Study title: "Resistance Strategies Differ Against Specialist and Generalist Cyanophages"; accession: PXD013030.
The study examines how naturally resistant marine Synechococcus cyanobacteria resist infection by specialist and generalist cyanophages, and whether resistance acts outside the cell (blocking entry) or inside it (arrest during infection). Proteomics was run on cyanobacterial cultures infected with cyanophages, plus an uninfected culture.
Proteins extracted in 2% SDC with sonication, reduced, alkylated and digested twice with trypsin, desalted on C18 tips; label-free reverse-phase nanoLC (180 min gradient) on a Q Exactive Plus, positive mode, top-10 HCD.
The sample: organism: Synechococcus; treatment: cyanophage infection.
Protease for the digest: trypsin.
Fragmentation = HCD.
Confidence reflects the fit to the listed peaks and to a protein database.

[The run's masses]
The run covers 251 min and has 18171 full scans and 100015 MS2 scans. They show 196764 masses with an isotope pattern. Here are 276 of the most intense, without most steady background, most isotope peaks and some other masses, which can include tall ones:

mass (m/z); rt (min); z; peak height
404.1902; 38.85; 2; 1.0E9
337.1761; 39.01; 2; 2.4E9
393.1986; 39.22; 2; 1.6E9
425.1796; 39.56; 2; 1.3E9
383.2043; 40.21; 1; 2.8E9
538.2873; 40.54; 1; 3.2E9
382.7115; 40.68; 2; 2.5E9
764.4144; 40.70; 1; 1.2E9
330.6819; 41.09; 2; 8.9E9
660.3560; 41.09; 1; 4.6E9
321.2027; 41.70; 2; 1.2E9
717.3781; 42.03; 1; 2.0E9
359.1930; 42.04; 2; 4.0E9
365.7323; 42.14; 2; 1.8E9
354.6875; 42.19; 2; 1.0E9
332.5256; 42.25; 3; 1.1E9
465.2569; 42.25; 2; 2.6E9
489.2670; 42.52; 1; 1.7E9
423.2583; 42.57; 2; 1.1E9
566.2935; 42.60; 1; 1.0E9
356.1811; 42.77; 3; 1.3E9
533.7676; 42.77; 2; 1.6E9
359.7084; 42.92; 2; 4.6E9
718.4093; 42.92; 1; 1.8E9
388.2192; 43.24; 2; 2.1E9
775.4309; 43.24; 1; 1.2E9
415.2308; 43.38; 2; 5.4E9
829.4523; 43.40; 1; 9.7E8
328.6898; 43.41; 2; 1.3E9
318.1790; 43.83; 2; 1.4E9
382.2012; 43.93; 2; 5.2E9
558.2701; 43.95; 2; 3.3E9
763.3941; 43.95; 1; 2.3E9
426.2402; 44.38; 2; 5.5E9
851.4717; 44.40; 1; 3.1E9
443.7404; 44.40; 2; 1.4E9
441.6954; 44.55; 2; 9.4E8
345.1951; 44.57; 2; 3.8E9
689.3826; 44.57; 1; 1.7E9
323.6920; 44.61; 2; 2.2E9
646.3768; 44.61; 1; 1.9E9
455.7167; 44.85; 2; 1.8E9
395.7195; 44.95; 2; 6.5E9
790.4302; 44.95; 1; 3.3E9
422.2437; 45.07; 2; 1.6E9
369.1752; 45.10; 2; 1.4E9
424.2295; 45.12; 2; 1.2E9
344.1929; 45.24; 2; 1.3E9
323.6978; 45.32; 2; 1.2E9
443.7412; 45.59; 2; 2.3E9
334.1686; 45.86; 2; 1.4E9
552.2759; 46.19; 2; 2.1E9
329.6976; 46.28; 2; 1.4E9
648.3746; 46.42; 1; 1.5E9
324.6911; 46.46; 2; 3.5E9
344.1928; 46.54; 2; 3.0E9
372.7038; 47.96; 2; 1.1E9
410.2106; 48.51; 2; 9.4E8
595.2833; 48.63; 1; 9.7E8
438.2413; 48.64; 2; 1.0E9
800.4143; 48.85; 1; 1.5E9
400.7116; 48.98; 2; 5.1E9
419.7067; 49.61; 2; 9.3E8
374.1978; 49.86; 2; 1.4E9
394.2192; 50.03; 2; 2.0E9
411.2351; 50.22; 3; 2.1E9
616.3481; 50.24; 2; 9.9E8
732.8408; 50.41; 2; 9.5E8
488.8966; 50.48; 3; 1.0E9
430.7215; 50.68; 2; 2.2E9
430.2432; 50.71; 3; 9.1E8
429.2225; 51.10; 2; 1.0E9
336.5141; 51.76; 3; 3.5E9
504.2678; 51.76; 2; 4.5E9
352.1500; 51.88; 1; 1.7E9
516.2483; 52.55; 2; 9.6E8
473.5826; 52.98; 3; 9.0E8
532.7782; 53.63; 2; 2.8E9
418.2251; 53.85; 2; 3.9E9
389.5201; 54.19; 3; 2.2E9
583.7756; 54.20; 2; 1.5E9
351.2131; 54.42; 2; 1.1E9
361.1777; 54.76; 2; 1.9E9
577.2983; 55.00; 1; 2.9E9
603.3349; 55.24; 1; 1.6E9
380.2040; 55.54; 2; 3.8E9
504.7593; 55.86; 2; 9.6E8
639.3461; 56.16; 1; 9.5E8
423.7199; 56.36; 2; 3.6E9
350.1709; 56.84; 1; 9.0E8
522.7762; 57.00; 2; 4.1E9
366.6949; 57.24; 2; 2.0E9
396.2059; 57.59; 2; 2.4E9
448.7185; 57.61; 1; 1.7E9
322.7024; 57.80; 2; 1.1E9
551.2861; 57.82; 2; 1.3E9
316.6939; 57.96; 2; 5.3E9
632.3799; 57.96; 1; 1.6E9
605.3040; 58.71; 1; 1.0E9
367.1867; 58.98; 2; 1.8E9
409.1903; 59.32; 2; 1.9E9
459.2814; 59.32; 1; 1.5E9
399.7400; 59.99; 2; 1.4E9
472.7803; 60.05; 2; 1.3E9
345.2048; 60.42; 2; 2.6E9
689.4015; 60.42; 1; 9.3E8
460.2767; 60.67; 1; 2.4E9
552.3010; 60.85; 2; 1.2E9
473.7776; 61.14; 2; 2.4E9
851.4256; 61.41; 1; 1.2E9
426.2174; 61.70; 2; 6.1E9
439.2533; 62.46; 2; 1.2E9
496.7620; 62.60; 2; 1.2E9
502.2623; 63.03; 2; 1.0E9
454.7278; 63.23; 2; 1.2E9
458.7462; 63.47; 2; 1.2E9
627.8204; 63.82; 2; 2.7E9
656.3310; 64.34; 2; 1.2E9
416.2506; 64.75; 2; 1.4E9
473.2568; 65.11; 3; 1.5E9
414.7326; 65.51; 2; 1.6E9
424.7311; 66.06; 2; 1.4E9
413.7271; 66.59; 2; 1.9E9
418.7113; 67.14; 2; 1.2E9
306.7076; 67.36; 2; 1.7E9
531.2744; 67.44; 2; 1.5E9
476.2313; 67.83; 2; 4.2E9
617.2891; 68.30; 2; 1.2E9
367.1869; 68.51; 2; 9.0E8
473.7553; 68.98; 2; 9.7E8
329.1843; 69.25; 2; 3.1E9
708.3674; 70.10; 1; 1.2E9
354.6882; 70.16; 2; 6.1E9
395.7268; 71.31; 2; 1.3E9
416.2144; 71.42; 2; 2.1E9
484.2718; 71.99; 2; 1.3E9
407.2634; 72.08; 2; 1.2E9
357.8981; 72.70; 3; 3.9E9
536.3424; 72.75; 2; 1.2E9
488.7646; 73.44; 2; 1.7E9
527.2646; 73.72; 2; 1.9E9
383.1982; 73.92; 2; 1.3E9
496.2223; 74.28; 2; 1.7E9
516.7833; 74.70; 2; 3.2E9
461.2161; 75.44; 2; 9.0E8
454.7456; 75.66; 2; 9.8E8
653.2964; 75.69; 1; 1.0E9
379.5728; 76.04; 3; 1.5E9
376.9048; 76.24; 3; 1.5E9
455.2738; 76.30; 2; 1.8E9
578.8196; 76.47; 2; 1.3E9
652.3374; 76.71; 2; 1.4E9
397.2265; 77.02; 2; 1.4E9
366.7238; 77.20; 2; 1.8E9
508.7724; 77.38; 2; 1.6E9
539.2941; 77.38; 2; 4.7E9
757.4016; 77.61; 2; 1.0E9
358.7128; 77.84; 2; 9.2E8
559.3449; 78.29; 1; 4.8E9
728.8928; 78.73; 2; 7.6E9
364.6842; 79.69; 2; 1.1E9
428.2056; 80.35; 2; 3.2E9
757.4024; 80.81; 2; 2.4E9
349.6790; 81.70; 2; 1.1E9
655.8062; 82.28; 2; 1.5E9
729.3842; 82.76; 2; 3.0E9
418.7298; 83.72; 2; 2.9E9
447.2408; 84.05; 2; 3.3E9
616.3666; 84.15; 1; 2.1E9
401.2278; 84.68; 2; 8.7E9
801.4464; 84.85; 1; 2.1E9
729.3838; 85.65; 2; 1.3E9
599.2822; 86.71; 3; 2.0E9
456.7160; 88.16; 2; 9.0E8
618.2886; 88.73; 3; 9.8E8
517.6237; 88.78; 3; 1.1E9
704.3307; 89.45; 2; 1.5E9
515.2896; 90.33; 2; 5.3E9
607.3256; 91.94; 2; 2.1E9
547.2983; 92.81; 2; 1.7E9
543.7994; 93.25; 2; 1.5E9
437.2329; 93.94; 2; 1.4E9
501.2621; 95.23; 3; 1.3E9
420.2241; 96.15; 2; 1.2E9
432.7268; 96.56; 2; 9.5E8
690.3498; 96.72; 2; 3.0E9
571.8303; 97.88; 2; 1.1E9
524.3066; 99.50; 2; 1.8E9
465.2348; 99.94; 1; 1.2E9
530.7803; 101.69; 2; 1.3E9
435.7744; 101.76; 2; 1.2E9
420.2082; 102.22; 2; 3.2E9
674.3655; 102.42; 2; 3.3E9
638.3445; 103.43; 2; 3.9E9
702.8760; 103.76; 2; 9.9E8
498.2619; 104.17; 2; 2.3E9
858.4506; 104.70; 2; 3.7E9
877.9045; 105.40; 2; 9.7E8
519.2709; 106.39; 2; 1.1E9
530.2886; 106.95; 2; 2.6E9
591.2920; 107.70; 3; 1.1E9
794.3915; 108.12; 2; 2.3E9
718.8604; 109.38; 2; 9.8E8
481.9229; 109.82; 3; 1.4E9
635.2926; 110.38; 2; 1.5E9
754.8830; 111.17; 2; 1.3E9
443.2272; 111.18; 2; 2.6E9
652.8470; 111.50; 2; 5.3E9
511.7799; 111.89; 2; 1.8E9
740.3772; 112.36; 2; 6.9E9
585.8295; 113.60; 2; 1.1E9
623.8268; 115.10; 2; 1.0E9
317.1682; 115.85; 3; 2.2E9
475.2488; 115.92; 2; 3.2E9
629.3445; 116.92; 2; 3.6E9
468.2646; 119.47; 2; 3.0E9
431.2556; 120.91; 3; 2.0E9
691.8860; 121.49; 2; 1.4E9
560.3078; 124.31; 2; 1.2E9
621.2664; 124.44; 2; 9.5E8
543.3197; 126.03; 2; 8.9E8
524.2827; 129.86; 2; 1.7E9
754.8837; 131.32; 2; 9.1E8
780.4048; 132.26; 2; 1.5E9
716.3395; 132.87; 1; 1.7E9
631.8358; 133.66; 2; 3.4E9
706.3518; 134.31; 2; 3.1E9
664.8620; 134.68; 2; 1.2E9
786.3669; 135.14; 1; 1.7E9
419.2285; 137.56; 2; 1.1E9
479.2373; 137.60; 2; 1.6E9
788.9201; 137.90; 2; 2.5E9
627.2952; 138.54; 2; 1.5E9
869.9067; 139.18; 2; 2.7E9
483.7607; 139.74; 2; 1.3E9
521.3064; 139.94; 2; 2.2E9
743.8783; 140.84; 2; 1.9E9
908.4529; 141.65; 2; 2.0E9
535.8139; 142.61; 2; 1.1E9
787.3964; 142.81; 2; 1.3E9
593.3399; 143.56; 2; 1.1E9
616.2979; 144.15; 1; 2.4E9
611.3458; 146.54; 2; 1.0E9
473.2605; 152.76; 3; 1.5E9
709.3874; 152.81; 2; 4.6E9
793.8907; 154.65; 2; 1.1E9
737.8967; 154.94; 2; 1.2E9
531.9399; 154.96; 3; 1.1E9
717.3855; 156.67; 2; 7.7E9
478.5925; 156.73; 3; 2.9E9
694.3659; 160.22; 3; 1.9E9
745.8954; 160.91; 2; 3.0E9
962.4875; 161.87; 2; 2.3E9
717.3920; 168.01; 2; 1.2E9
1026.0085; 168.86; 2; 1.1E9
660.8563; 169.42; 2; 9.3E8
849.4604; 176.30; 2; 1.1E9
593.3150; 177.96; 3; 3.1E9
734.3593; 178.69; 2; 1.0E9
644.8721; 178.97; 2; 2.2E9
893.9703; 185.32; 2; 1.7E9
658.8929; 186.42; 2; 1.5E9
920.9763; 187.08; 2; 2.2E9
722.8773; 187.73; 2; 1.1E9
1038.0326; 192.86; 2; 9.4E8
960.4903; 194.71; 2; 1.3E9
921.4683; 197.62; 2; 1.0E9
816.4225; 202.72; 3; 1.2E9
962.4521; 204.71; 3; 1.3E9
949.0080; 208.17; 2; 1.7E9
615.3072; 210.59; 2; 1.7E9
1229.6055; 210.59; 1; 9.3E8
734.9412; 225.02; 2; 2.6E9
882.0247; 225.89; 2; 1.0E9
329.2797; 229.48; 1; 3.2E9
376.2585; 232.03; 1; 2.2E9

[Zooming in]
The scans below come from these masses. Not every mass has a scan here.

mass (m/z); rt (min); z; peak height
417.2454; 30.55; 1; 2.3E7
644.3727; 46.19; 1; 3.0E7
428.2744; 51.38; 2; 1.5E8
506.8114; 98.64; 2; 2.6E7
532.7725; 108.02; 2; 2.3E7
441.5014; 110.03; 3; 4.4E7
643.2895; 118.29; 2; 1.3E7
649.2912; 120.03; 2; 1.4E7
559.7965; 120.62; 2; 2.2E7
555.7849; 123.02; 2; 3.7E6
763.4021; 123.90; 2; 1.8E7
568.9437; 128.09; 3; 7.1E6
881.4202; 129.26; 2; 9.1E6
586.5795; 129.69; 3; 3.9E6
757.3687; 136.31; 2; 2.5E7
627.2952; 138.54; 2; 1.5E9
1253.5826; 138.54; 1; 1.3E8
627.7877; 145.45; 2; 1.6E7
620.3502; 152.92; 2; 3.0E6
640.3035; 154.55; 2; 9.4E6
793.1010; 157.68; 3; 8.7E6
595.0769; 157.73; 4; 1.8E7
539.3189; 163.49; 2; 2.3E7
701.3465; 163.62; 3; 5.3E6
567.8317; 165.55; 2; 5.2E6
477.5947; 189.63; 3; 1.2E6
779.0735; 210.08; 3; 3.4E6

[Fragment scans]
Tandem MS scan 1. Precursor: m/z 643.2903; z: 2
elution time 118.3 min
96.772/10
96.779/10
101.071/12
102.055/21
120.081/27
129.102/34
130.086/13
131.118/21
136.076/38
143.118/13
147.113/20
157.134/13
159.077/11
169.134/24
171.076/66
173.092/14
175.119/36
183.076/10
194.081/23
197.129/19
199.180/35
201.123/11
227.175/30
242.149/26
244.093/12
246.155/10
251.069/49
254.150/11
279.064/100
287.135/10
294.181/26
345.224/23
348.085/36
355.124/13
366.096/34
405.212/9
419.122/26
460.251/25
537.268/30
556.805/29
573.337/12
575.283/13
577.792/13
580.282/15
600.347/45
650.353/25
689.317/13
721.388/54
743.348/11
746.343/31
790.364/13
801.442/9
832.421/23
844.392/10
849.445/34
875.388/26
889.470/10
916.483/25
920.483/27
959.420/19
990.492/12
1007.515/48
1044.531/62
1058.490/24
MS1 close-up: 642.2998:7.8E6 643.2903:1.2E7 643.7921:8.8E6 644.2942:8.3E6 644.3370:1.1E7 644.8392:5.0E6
First choice: DM[+31.9898]SAQALNEFK [fairly confident, 85%]
Peak annotations: 101.071 imm(Q), 102.055 imm(E), 120.081 imm(F), 129.102 y1-H2O, 130.086 y1-NH3, 147.113 y1, 251.069 a2, 279.064 b2, 287.135 internal-SAQ, 294.181 y2, 348.085 b3-H2O, 366.096 b3, 405.212 y3-H2O, 419.122 b4-H2O, 537.268 y4, 650.353 y5, 721.388 y6, 832.421 y7-NH3, 849.445 y7, 920.483 y8, 990.492 y9-NH3, 1007.515 y9

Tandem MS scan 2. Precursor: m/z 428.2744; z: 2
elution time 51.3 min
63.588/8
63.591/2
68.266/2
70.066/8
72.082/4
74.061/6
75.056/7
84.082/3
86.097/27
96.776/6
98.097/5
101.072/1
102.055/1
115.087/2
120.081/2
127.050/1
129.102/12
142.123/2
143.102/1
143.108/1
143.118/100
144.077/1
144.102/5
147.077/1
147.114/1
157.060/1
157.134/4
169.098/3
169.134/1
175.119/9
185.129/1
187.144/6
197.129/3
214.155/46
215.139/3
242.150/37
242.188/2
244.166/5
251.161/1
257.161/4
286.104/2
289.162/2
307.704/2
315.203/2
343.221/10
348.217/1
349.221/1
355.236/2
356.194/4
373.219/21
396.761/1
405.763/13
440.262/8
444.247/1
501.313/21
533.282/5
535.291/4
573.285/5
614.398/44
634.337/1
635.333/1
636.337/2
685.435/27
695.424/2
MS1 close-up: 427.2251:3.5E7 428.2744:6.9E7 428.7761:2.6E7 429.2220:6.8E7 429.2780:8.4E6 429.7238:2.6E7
First choice: [+57.0215]-IAIKPTR [leaning, 80%]
Peak annotations: 70.066 imm(P), 74.061 imm(T), 84.082 imm(K-NH3), 86.097 imm(L/I), 143.118 a1, 157.134 internal-AI-CO, 175.119 y1, 185.129 internal-AI, 214.155 a2, 242.150 b2, 242.188 internal-IK, 251.161 y4 2+, 307.704 y5 2+, 343.221 y6 2+, 355.236 b3, 356.194 y3-NH3, 373.219 y3, 501.313 y4, 614.398 y5, 685.435 y6

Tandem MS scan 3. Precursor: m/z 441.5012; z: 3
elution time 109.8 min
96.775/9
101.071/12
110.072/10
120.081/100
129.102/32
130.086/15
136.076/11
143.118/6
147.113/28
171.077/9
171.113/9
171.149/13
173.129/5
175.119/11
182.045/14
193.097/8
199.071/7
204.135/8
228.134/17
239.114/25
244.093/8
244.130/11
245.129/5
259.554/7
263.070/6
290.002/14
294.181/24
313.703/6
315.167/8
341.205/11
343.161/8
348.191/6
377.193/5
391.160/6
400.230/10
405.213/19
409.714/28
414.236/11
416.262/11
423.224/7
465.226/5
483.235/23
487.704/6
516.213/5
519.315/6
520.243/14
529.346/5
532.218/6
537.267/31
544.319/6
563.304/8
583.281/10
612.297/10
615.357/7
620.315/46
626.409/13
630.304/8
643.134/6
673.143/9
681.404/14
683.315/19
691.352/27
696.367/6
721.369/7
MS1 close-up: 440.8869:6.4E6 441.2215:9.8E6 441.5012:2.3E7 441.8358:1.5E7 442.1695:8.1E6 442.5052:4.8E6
Relative to scan 1, this peptide measures about 36.92 Da heavier. Recurring here: scan 1's y1, y2 and y4.
First choice: DM[+15.9949]SAQALNEFK and an iron(III) ion in place of three protons (+52.911 Da), position not fixed by the fragments [fairly confident, 90%]
Peak annotations: 101.071 imm(Q), 120.081 imm(F), 129.102 y1-H2O, 130.086 y1-NH3, 147.113 y1, 294.181 y2, 391.160 internal-NEF, 405.213 y3-H2O, 423.224 y3, 520.243 y4-NH3, 537.267 y4, 673.143 b6

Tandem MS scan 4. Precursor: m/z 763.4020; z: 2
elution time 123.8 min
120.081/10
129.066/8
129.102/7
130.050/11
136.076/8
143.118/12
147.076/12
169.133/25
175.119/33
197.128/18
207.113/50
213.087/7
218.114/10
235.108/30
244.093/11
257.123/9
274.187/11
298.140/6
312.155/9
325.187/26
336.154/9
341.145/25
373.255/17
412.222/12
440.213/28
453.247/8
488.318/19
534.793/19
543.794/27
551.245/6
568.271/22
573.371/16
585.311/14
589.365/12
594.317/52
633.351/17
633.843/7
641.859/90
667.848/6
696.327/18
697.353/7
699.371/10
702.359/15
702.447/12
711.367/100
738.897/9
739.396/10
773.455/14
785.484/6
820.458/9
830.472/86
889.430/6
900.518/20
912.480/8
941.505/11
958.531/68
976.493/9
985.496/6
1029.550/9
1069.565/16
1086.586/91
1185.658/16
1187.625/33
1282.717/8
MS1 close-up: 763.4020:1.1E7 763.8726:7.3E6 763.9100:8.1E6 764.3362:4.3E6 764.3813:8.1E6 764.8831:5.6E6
First choice: GADPVQQGAESIVVR [confident, 99%]
Peak annotations: 129.066 b2, 169.133 internal-PV-CO, 175.119 y1, 197.128 internal-PV, 213.087 internal-DP, 244.093 b3, 257.123 internal-QQ, 274.187 y2, 312.155 internal-DPV, 325.187 internal-PVQ, 341.145 b4, 373.255 y3, 412.222 a5, 440.213 b5, 453.247 internal-PVQQ, 534.793 y10-H2O 2+, 543.794 y10 2+, 551.245 b6-NH3, 568.271 b6, 573.371 y5, 633.351 y12-NH3 2+, 641.859 y12 2+, 696.327 b7, 699.371 y13 2+, 773.455 y7, 830.472 y8, 941.505 y9-NH3, 958.531 y9, 1069.565 y10-NH3, 1086.586 y10, 1185.658 y11, 1282.717 y12

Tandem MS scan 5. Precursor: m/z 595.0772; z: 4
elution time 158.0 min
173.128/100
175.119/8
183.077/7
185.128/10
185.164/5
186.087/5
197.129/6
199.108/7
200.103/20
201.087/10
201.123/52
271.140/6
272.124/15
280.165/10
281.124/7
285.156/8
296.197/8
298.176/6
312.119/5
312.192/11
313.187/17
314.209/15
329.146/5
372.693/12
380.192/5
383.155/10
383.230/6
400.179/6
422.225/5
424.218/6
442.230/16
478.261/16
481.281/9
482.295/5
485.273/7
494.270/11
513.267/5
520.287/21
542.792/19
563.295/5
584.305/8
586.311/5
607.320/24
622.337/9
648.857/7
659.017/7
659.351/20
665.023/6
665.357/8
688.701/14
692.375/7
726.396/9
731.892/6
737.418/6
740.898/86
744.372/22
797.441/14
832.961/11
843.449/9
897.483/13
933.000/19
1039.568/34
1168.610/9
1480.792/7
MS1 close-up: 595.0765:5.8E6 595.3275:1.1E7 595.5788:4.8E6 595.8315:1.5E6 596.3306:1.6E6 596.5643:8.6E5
First choice: SLLAQAEALPSKEPVVHSFTPR [confident, 99%]
Peak annotations: 173.128 a2, 175.119 y1, 183.077 internal-AE-H2O, 185.128 internal-LA, 197.129 internal-PV, 199.108 internal-TP, 200.103 internal-AQ, 201.087 internal-AE, 201.123 b2, 271.140 internal-AQA, 272.124 internal-AEA, 280.165 internal-LPS-H2O, 296.197 b3-H2O, 298.176 internal-LPS, 313.187 internal-LAQ, 314.209 b3, 329.146 internal-QAE, 372.693 y6 2+, 422.225 y7 2+, 442.230 internal-PSKE, 494.270 y13 3+, 520.287 y4, 607.320 y5, 622.337 y17 3+, 648.857 y11 2+, 665.023 y18 3+, 665.357 y18 3+ 13C, 688.701 y19 3+, 692.375 y12 2+, 726.396 y20 3+, 731.892 y13-H2O 2+, 740.898 y13 2+, 744.372 y6, 797.441 y14 2+, 832.961 y15 2+, 843.449 y7, 897.483 y16 2+, 933.000 y17 2+, 1039.568 y9, 1168.610 y10, 1480.792 y13

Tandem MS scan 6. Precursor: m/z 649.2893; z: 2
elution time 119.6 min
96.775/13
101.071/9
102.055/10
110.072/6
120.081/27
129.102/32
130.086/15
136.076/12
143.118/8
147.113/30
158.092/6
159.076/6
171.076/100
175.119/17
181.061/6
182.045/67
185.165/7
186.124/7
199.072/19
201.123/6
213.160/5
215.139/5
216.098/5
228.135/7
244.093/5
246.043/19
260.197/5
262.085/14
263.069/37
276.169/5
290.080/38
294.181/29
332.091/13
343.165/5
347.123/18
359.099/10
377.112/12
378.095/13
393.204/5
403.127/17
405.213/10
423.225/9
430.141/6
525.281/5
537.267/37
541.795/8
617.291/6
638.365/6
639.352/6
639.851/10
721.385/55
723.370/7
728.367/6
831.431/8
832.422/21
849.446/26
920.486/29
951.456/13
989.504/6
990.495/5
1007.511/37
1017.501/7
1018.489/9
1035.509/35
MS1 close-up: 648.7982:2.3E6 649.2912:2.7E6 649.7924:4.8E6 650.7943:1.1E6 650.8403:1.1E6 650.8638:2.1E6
Against scan 3, this peptide measures about 24.92 Da lighter. The peaks in common include scan 3's y1, y2, y3 and y4.
First choice: DM[+15.9949]S[+27.9949]AQALNEFK [fairly confident, 90%]
Peak annotations: 101.071 imm(Q), 102.055 imm(E), 120.081 imm(F), 129.102 y1-H2O, 130.086 y1-NH3, 147.113 y1, 199.072 b2-CH4SO, 263.069 b2, 276.169 y2-H2O, 294.181 y2, 378.095 b3, 405.213 y3-H2O, 423.225 y3, 537.267 y4, 617.291 precursor-CH4SO 2+, 721.385 y6, 831.431 y7-H2O, 832.422 y7-NH3, 849.446 y7, 920.486 y8, 1017.501 y9-H2O, 1018.489 y9-NH3, 1035.509 y9

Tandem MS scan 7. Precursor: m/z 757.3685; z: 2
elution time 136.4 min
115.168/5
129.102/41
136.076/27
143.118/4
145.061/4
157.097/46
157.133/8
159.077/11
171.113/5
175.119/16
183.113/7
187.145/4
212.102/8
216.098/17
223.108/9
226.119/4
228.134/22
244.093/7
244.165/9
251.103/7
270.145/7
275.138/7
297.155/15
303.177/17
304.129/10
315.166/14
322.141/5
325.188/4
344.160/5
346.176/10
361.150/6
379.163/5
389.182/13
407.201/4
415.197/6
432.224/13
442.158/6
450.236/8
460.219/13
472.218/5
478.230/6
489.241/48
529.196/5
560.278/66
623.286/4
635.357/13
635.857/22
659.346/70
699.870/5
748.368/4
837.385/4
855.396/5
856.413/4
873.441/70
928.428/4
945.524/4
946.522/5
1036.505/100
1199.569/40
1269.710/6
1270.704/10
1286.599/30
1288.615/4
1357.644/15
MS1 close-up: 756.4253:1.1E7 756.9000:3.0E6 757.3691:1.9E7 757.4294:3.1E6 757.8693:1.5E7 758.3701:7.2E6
First choice: GVASYYDVVAGEQR [confident, 99%]
Peak annotations: 129.102 a2, 136.076 imm(Y), 143.118 internal-VA-CO, 157.097 b2, 159.077 internal-AS, 171.113 internal-VA, 175.119 y1, 223.108 internal-SY-CO, 228.134 b3, 251.103 internal-SY, 297.155 b4-H2O, 303.177 y2, 304.129 internal-ASY-H2O, 315.166 b4, 322.141 internal-ASY, 415.197 y3-NH3, 432.224 y3, 442.158 internal-YYD, 450.236 a5, 460.219 b5-H2O, 472.218 y4-NH3, 478.230 b5, 489.241 y4, 529.196 internal-SYYD, 560.278 y5, 623.286 b6-H2O, 659.346 y6, 748.368 precursor-H2O 2+, 837.385 b8-H2O, 855.396 b8, 856.413 y8-NH3, 873.441 y8, 1036.505 y9, 1199.569 y10, 1286.599 y11, 1357.644 y12

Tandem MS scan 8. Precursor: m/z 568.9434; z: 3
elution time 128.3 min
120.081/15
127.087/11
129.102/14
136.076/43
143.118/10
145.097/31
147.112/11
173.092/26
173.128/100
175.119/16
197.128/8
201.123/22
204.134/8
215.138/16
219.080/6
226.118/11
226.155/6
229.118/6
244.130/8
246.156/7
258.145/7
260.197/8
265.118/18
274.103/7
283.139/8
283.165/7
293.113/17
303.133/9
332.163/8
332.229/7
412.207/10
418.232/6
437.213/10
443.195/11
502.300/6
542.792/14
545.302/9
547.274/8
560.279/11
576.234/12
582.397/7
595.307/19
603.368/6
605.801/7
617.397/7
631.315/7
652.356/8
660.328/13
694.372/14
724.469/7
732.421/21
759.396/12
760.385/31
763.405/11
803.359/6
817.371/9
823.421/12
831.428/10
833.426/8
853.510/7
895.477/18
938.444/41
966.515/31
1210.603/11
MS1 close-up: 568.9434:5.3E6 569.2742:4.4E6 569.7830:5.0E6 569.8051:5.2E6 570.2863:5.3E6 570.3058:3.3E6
First choice: M[+15.9949]AIDEINAAGGVEVDGK [fairly confident, 90%]
Peak annotations: 129.102 y1-H2O, 147.112 y1, 204.134 y2, 219.080 b2, 332.163 b3, 418.232 y4, 547.274 y5, 576.234 b5, 760.385 y8, 803.359 b7, 831.428 y9

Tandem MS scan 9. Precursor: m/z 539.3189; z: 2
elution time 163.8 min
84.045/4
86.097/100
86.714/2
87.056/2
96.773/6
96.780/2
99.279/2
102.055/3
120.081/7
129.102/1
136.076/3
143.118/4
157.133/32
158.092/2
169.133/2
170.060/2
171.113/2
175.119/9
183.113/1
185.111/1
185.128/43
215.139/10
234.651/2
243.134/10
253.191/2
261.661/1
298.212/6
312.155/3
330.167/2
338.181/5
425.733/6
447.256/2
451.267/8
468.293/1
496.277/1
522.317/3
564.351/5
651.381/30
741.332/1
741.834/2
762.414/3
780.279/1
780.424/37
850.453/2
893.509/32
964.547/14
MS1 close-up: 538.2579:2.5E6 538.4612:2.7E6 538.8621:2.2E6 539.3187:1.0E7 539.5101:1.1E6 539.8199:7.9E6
First choice: IAIESILYR [confident, 99%]
Peak annotations: 84.045 imm(E-H2O), 86.097 imm(L/I), 102.055 imm(E), 136.076 imm(Y), 157.133 a2, 158.092 y1-NH3, 175.119 y1, 185.128 b2, 215.139 internal-IE-CO, 243.134 internal-IE, 298.212 b3, 312.155 internal-IES-H2O, 330.167 internal-IES, 338.181 y2, 447.256 y7 2+, 451.267 y3, 496.277 b5-H2O, 564.351 y4, 651.381 y5, 762.414 y6-H2O, 780.424 y6, 893.509 y7, 964.547 y8

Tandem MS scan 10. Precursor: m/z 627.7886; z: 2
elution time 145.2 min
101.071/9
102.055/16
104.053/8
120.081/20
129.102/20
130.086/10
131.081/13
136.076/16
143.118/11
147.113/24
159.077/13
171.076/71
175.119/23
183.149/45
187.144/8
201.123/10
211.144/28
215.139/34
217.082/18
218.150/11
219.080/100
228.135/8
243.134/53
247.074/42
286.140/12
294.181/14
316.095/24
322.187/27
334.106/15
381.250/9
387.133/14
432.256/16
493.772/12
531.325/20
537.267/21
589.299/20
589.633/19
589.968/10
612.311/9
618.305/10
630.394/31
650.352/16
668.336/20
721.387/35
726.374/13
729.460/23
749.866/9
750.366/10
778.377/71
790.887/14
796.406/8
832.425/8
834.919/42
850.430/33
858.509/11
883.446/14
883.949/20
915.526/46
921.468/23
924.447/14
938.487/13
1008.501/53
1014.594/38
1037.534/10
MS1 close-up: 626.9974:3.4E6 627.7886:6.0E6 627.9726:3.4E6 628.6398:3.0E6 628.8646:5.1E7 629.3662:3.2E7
Against scan 1, the neutral mass is about 31.00 Da lighter. Shared peaks include that scan's y1, y2, y4, y5 and y6.
First choice: DMSAQ[+0.9840]ALNEFK [confident, 99%]
Peak annotations: 102.055 imm(E), 104.053 imm(M), 120.081 imm(F), 129.102 y1-H2O, 130.086 y1-NH3, 147.113 y1, 219.080 a2, 247.074 b2, 294.181 y2, 316.095 b3-H2O, 334.106 b3, 387.133 b4-H2O, 537.267 y4, 650.352 y5, 721.387 y6, 832.425 y7-H2O, 850.430 y7, 921.468 y8, 1008.501 y9

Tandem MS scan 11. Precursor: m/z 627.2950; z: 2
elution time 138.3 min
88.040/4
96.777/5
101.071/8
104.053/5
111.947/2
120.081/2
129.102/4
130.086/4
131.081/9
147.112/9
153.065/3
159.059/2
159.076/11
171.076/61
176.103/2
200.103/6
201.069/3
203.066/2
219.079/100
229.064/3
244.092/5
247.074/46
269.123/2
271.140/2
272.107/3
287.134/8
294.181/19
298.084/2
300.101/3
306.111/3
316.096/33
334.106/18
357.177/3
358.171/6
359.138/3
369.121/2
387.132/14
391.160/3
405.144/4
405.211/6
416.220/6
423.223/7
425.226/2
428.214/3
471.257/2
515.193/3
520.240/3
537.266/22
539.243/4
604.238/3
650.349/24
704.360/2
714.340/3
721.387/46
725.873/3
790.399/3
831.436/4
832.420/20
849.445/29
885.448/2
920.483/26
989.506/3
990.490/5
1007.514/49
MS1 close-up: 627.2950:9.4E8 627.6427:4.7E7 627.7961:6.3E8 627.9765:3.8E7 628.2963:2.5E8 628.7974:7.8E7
Compared with scan 10, the neutral mass is about 0.99 Da lighter. The peaks in common include that scan's b2, b3, y1, y2, y4, y5 and y6. Shifted by that mass: that scan's y7 to 849.445, y8 to 920.483, y9 to 1007.514.
First choice: DMSAQALNEFK [confident, 99%]
Peak annotations: 88.040 a1, 101.071 imm(Q), 104.053 imm(M), 120.081 imm(F), 129.102 y1-H2O, 130.086 y1-NH3, 131.081 internal-SA-CO, 147.112 y1, 159.076 internal-SA, 200.103 internal-AQ, 219.079 a2, 229.064 b2-H2O, 244.092 internal-NE, 247.074 b2, 269.123 internal-SAQ-H2O, 271.140 internal-AQA, 287.134 internal-SAQ, 294.181 y2, 306.111 a3, 316.096 b3-H2O, 334.106 b3, 357.177 internal-LNE, 358.171 internal-SAQA, 387.132 b4-H2O, 391.160 internal-NEF, 405.144 b4, 405.211 y3-H2O, 416.220 y7-H2O 2+, 423.223 y3, 425.226 y7 2+, 428.214 internal-ALNE, 515.193 b5-H2O, 520.240 y4-NH3, 537.266 y4, 604.238 b6, 650.349 y5, 704.360 y6-NH3, 721.387 y6, 831.436 y7-H2O, 832.420 y7-NH3, 849.445 y7, 920.483 y8, 989.506 y9-H2O, 990.490 y9-NH3, 1007.514 y9

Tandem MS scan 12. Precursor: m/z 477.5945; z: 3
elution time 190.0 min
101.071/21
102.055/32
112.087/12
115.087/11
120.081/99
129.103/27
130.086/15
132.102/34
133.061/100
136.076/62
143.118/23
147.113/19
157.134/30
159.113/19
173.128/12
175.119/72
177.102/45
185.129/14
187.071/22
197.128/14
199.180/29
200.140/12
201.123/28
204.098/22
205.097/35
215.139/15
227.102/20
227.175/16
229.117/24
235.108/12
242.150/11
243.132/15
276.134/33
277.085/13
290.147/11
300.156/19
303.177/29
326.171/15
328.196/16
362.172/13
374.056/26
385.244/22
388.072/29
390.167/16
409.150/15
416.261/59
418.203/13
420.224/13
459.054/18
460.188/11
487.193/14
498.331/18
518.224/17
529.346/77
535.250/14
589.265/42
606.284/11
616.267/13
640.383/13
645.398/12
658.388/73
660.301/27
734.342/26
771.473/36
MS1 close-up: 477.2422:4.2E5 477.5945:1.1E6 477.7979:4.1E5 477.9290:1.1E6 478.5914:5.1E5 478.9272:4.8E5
First choice: M[+15.9949]ELQAALELLQR [confident, 99%]
Peak annotations: 101.071 imm(Q), 102.055 imm(E), 112.087 imm(R-NH3), 175.119 y1, 277.085 b2, 303.177 y2, 326.171 b3-CH4SO, 362.172 a3, 390.167 b3, 416.261 y3, 518.224 b4, 529.346 y4, 589.265 b5, 640.383 y5-H2O, 658.388 y5, 660.301 b6, 771.473 y6

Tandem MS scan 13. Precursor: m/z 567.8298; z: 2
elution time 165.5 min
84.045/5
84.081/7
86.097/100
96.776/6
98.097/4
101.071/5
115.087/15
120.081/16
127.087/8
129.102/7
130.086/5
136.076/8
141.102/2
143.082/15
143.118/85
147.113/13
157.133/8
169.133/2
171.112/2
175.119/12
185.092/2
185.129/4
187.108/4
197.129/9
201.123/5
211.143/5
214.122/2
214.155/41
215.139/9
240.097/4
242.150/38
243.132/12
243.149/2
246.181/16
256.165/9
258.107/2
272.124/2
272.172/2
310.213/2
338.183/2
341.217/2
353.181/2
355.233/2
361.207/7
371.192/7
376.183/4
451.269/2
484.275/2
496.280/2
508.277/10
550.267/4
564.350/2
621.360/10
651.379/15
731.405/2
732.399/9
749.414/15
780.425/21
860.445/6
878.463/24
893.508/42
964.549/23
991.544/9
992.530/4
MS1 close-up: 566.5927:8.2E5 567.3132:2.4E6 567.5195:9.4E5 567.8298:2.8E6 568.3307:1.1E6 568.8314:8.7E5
Compared with scan 9, this peptide measures about 57.02 Da heavier. The peaks in common include scan 9's y1, y2, y3, y4, y5, y6, y7 and y8. Moved by the same mass: scan 9's b2 to 242.150, b3 to 355.233.
First choice: [+57.0215]-IAIESILYR [fairly confident, 85%]
Peak annotations: 84.045 imm(E-H2O), 86.097 imm(L/I), 136.076 imm(Y), 143.118 a1, 157.133 internal-AI-CO, 171.112 b1, 175.119 y1, 185.129 internal-AI, 201.123 internal-SI, 214.155 a2, 215.139 internal-IE-CO, 242.150 b2, 243.132 internal-IE, 338.183 y2, 355.233 b3, 451.269 y3, 484.275 b4, 564.350 y4, 651.379 y5, 780.425 y6, 893.508 y7, 964.549 y8

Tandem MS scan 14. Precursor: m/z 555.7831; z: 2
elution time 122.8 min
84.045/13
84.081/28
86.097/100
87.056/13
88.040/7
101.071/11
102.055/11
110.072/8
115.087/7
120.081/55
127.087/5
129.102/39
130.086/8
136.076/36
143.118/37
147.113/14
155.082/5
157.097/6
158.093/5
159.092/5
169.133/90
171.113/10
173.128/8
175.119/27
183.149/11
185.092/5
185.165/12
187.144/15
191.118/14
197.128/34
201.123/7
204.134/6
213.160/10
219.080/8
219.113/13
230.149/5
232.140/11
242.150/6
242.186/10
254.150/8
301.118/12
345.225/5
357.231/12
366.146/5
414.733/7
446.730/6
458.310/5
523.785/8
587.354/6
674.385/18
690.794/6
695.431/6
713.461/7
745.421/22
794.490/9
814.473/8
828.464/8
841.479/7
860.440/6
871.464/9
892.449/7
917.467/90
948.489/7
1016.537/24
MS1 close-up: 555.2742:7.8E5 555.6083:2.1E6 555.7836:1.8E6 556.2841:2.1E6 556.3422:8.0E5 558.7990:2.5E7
First choice: FAM[+15.9949]ASELLGR [confident, 99%]
Peak annotations: 84.045 imm(E-H2O), 86.097 imm(L/I), 102.055 imm(E), 120.081 imm(F), 158.093 y1-NH3, 175.119 y1, 191.118 a2, 219.113 b2, 232.140 y2, 345.225 y3, 366.146 b3, 414.733 y8-CH4SO 2+, 446.730 y8 2+, 458.310 y4, 523.785 precursor-CH4SO 2+, 587.354 y5, 674.385 y6, 745.421 y7, 892.449 y8

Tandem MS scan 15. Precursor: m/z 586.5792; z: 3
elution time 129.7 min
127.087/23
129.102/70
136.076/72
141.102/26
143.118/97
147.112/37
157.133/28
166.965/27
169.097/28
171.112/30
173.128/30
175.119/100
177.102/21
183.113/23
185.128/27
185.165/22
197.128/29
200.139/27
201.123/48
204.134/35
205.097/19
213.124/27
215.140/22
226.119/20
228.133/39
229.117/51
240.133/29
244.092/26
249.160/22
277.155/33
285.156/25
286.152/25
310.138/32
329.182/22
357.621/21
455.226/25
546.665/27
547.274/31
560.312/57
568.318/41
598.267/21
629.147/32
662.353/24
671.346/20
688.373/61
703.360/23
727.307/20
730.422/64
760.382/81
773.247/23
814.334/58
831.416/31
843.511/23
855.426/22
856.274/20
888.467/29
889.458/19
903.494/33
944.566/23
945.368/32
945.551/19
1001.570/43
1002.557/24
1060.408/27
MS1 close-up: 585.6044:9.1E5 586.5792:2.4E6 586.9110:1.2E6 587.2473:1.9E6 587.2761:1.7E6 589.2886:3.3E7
First choice: M[+15.9949]AIDEINAAGGVEVDGK + an iron(III) ion in place of three protons (+52.911 Da) (site open) [tentative, 40%]
Peak annotations: 129.102 y1-H2O, 147.112 y1, 204.134 y2, 547.274 y5, 629.147 b5, 703.360 y7, 760.382 y8, 831.416 y9, 856.274 b7

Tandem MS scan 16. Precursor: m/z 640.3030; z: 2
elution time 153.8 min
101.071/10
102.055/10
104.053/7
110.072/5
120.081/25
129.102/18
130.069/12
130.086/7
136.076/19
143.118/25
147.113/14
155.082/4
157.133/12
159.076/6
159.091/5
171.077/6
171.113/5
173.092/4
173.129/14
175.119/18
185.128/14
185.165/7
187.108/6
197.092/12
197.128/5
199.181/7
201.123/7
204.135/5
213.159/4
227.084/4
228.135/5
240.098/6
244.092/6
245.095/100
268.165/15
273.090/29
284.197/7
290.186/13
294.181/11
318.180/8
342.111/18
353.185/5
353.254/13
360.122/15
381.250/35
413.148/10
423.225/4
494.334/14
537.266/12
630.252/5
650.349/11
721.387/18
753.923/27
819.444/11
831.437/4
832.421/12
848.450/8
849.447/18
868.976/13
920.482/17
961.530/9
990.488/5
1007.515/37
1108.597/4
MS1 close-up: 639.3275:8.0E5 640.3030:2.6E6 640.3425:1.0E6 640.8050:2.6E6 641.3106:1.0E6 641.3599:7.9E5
Against scan 11, the neutral mass is about 26.02 Da heavier. The peaks in common include scan 11's y2, y3, y4, y5, y6, y7, y8 and y9. Shifted by that mass: scan 11's b2 to 273.090, b3 to 360.122, b6 to 630.252.
First choice: [+26.0157]-DMSAQALNEFK [fairly confident, 85%]
Peak annotations: 101.071 imm(Q), 102.055 imm(E), 104.053 imm(M), 120.081 imm(F), 129.102 y1-H2O, 130.086 y1-NH3, 147.113 y1, 157.133 internal-AL-CO, 159.076 internal-SA, 185.128 internal-AL, 228.135 internal-LN, 244.092 internal-NE, 245.095 a2, 273.090 b2, 294.181 y2, 342.111 b3-H2O, 360.122 b3, 413.148 b4-H2O, 423.225 y3, 537.266 y4, 630.252 b6, 650.349 y5, 721.387 y6, 831.437 y7-H2O, 832.421 y7-NH3, 849.447 y7, 920.482 y8, 990.488 y9-NH3, 1007.515 y9

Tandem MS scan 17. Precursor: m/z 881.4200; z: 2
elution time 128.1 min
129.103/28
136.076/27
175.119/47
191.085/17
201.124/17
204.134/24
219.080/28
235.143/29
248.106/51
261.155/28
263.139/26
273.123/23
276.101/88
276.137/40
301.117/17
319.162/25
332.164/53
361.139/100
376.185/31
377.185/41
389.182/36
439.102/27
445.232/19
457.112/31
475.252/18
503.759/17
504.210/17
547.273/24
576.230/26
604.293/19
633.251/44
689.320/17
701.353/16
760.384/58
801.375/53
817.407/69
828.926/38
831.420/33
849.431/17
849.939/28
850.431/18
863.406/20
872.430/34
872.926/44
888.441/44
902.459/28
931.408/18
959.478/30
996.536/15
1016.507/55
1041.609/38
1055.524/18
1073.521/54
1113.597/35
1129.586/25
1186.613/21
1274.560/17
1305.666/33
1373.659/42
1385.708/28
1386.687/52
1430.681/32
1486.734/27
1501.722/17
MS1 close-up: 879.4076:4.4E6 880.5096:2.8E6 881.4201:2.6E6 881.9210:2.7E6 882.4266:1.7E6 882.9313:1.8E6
First choice: [+57.0215]-M[+15.9949]AIDEINAAGGVEVDGK [doubtful, 35%]; else M[+15.9949]AIDEINAAGGVEVD[+57.0215]GK [doubtful, 25%]; else M[+15.9949]AIDEINAAGGVEVDGK[+57.0215] [doubtful, 10%]
The fragments leave the site open.
Peak annotations, assuming the first: 129.103 y1-H2O, 204.134 y2, 248.106 a2, 276.101 b2, 319.162 y3, 389.182 b3, 504.210 b4, 547.273 y5, 633.251 b5, 760.384 y8, 831.420 y9, 872.430 precursor-H2O 2+, 872.926 precursor-H2O 2+ 13C, 902.459 y10, 931.408 b8, 1016.507 y11, 1129.586 y12, 1373.659 y14, 1486.734 y15

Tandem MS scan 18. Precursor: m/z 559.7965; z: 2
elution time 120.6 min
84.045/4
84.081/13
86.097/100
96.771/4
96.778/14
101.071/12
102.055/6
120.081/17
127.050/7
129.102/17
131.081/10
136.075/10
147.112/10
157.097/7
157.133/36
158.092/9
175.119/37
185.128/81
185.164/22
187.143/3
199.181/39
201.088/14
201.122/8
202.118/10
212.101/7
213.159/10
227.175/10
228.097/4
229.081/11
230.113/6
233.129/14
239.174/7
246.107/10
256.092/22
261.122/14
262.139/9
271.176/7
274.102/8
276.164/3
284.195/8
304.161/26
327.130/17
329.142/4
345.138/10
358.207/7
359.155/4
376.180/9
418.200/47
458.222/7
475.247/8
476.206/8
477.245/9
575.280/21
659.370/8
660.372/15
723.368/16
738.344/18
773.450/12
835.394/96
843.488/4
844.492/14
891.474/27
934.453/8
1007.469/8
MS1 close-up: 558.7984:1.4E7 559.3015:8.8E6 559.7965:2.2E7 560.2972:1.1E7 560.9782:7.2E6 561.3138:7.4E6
First choice: ALVPYVGDER [confident, 99%]
Peak annotations: 84.045 imm(E-H2O), 86.097 imm(L/I), 102.055 imm(E), 129.102 internal-VG-CO, 136.075 imm(Y), 157.097 internal-VG, 157.133 a2, 158.092 y1-NH3, 175.119 y1, 185.128 b2, 185.164 internal-LV-CO, 213.159 internal-LV, 233.129 internal-PY-CO, 261.122 internal-PY, 284.195 b3, 304.161 y2, 418.200 y7 2+, 476.206 y4, 575.280 y5, 738.344 y6, 835.394 y7, 934.453 y8

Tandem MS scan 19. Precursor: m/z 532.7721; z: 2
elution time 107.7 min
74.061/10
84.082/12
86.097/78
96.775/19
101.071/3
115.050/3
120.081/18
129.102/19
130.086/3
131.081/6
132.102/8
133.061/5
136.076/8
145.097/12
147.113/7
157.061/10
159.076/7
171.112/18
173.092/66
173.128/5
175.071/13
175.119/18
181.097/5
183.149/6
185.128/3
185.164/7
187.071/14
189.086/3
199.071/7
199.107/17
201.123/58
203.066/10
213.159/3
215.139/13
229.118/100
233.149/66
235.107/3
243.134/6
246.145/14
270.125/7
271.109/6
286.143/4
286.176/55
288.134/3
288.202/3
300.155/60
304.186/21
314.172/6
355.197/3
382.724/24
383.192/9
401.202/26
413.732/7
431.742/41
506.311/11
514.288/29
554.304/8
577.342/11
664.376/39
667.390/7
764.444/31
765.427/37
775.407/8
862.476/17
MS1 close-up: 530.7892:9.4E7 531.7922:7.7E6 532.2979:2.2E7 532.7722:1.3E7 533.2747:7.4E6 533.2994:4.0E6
First choice: SDPTSAAFLR [confident, 99%]
Peak annotations: 74.061 imm(T), 86.097 imm(L/I), 120.081 imm(F), 175.071 a2, 175.119 y1, 203.066 b2, 288.202 y2, 431.742 y8 2+, 506.311 y4, 577.342 y5, 664.376 y6, 765.427 y7, 862.476 y8

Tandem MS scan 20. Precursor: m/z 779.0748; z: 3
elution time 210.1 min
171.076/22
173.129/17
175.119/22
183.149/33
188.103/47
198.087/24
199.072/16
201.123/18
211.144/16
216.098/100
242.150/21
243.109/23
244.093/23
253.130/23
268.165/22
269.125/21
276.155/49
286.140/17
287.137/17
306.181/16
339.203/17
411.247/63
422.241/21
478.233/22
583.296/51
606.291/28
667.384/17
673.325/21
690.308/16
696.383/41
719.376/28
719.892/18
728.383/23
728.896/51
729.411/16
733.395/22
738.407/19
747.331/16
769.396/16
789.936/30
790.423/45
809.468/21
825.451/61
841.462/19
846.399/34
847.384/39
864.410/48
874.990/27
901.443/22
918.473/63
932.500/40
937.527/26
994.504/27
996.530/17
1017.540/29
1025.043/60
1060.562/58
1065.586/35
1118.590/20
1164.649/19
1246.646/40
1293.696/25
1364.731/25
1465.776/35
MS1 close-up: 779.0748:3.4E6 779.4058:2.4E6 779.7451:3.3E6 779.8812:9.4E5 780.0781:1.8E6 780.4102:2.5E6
First choice: NTAGQDVALTAEVQQLLGDHRV [confident, 99%]
Peak annotations: 188.103 a2, 198.087 b2-H2O, 199.072 b2-NH3, 216.098 b2, 242.150 internal-QL, 244.093 internal-QD, 269.125 b3-H2O, 286.140 internal-DVA, 287.137 b3, 411.247 y3, 583.296 y5, 696.383 y6, 733.395 y13 2+, 789.936 y14 2+, 809.468 y7, 825.451 y15 2+, 874.990 y16 2+, 932.500 y17 2+, 937.527 y8, 996.530 y18 2+, 1025.043 y19 2+, 1060.562 y20 2+, 1065.586 y9, 1164.649 y10, 1293.696 y11, 1364.731 y12, 1465.776 y13

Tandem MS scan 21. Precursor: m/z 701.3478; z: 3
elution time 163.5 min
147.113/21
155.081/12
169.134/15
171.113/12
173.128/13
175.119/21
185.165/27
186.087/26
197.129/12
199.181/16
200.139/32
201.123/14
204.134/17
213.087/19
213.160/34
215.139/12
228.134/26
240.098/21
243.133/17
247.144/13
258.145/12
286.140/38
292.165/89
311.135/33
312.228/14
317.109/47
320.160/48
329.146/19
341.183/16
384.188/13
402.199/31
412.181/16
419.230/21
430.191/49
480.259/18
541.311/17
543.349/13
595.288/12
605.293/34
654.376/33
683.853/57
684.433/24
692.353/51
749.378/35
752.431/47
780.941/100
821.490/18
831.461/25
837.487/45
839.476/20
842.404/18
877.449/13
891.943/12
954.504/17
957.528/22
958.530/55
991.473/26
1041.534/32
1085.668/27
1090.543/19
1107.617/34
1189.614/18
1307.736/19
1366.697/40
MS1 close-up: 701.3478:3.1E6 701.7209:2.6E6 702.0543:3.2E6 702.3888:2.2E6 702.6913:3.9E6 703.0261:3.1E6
First choice: [+57.0215]-VYVADMPDLSDGQLSHIGK [leaning, 65%]
Peak annotations: 147.113 y1, 204.134 y2, 286.140 internal-VAD, 292.165 a2, 320.160 b2, 419.230 b3, 541.311 y5, 605.293 b5, 683.853 y13 2+, 749.378 y14 2+, 839.476 y8, 842.404 y16 2+, 891.943 y17 2+, 954.504 y9, 1041.534 y10, 1366.697 y13

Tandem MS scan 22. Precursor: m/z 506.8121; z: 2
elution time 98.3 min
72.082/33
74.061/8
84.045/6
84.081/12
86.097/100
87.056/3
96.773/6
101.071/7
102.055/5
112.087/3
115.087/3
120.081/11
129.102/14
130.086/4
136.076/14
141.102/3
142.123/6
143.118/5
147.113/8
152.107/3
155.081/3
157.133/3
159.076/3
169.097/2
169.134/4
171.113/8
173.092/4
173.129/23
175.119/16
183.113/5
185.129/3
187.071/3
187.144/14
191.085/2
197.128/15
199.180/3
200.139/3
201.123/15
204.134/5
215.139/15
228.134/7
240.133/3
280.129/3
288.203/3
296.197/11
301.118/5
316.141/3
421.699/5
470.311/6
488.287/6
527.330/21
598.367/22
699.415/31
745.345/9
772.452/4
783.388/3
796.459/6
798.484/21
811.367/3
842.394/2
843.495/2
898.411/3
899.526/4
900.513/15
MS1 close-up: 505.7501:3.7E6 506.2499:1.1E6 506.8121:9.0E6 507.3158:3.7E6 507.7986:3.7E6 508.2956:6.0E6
First choice: LTVTAGPVVR [confident, 99%]
Peak annotations: 72.082 imm(V), 74.061 imm(T), 86.097 imm(L/I), 112.087 imm(R-NH3), 155.081 internal-GP, 173.092 internal-TA, 173.129 internal-TV-CO, 175.119 y1, 183.113 internal-TV-H2O, 187.144 a2, 197.128 b2-H2O, 201.123 internal-TV, 215.139 b2, 296.197 b3-H2O, 470.311 y4, 527.330 y5, 598.367 y6, 699.415 y7, 798.484 y8, 899.526 y9

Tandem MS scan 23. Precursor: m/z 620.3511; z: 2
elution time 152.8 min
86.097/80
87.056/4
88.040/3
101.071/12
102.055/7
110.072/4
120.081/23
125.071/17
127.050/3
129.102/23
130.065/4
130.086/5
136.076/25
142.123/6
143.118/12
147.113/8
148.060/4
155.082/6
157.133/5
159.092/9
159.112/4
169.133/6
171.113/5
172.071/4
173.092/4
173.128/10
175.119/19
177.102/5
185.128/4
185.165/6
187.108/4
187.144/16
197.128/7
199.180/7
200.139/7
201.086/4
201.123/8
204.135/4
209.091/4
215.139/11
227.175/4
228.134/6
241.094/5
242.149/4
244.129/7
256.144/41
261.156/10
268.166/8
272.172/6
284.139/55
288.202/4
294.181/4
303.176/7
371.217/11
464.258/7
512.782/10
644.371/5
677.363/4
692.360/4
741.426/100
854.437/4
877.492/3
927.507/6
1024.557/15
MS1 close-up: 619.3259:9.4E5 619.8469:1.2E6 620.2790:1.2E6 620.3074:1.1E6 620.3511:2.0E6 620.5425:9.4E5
First choice: LTPWPVIEQR isolated at M+1 [confident, 99%]
Peak annotations: 86.097 imm(L/I), 101.071 imm(Q), 102.055 imm(E), 159.092 imm(W), 175.119 y1, 187.144 a2, 197.128 b2-H2O, 215.139 b2, 256.144 internal-PW-CO, 284.139 internal-PW, 294.181 b3-H2O, 303.176 y2, 371.217 y6 2+, 464.258 y7 2+, 512.782 y8 2+, 644.371 y5, 741.426 y6, 927.507 y7, 1024.557 y8

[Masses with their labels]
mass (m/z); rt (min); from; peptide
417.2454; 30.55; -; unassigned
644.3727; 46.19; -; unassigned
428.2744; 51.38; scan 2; [+57.0215]-IAIKPTR (uncertain)
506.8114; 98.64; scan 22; LTVTAGPVVR
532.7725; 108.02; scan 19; SDPTSAAFLR
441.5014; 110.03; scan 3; DM[+15.9949]SAQALNEFK and an iron(III) ion in place of three protons (+52.911 Da), position not fixed by the fragments
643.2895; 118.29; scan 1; DM[+31.9898]SAQALNEFK
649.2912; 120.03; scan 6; DM[+15.9949]S[+27.9949]AQALNEFK
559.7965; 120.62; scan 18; ALVPYVGDER
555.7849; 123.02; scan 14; FAM[+15.9949]ASELLGR
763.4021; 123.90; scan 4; GADPVQQGAESIVVR
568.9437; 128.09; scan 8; M[+15.9949]AIDEINAAGGVEVDGK
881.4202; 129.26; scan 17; [+57.0215]-M[+15.9949]AIDEINAAGGVEVDGK (only a guess)
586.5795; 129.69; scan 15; M[+15.9949]AIDEINAAGGVEVDGK + an iron(III) ion in place of three protons (+52.911 Da) (site open) (only a guess)
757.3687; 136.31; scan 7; GVASYYDVVAGEQR
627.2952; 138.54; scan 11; DMSAQALNEFK
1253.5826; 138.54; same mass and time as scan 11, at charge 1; DMSAQALNEFK
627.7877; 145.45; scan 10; DMSAQ[+0.9840]ALNEFK
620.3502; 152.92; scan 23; LTPWPVIEQR isolated at M+1
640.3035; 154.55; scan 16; [+26.0157]-DMSAQALNEFK
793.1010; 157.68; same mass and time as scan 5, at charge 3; SLLAQAEALPSKEPVVHSFTPR
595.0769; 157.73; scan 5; SLLAQAEALPSKEPVVHSFTPR
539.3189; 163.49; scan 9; IAIESILYR
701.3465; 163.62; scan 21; [+57.0215]-VYVADMPDLSDGQLSHIGK (uncertain)
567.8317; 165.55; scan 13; [+57.0215]-IAIESILYR
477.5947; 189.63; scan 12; M[+15.9949]ELQAALELLQR
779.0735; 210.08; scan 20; NTAGQDVALTAEVQQLLGDHRV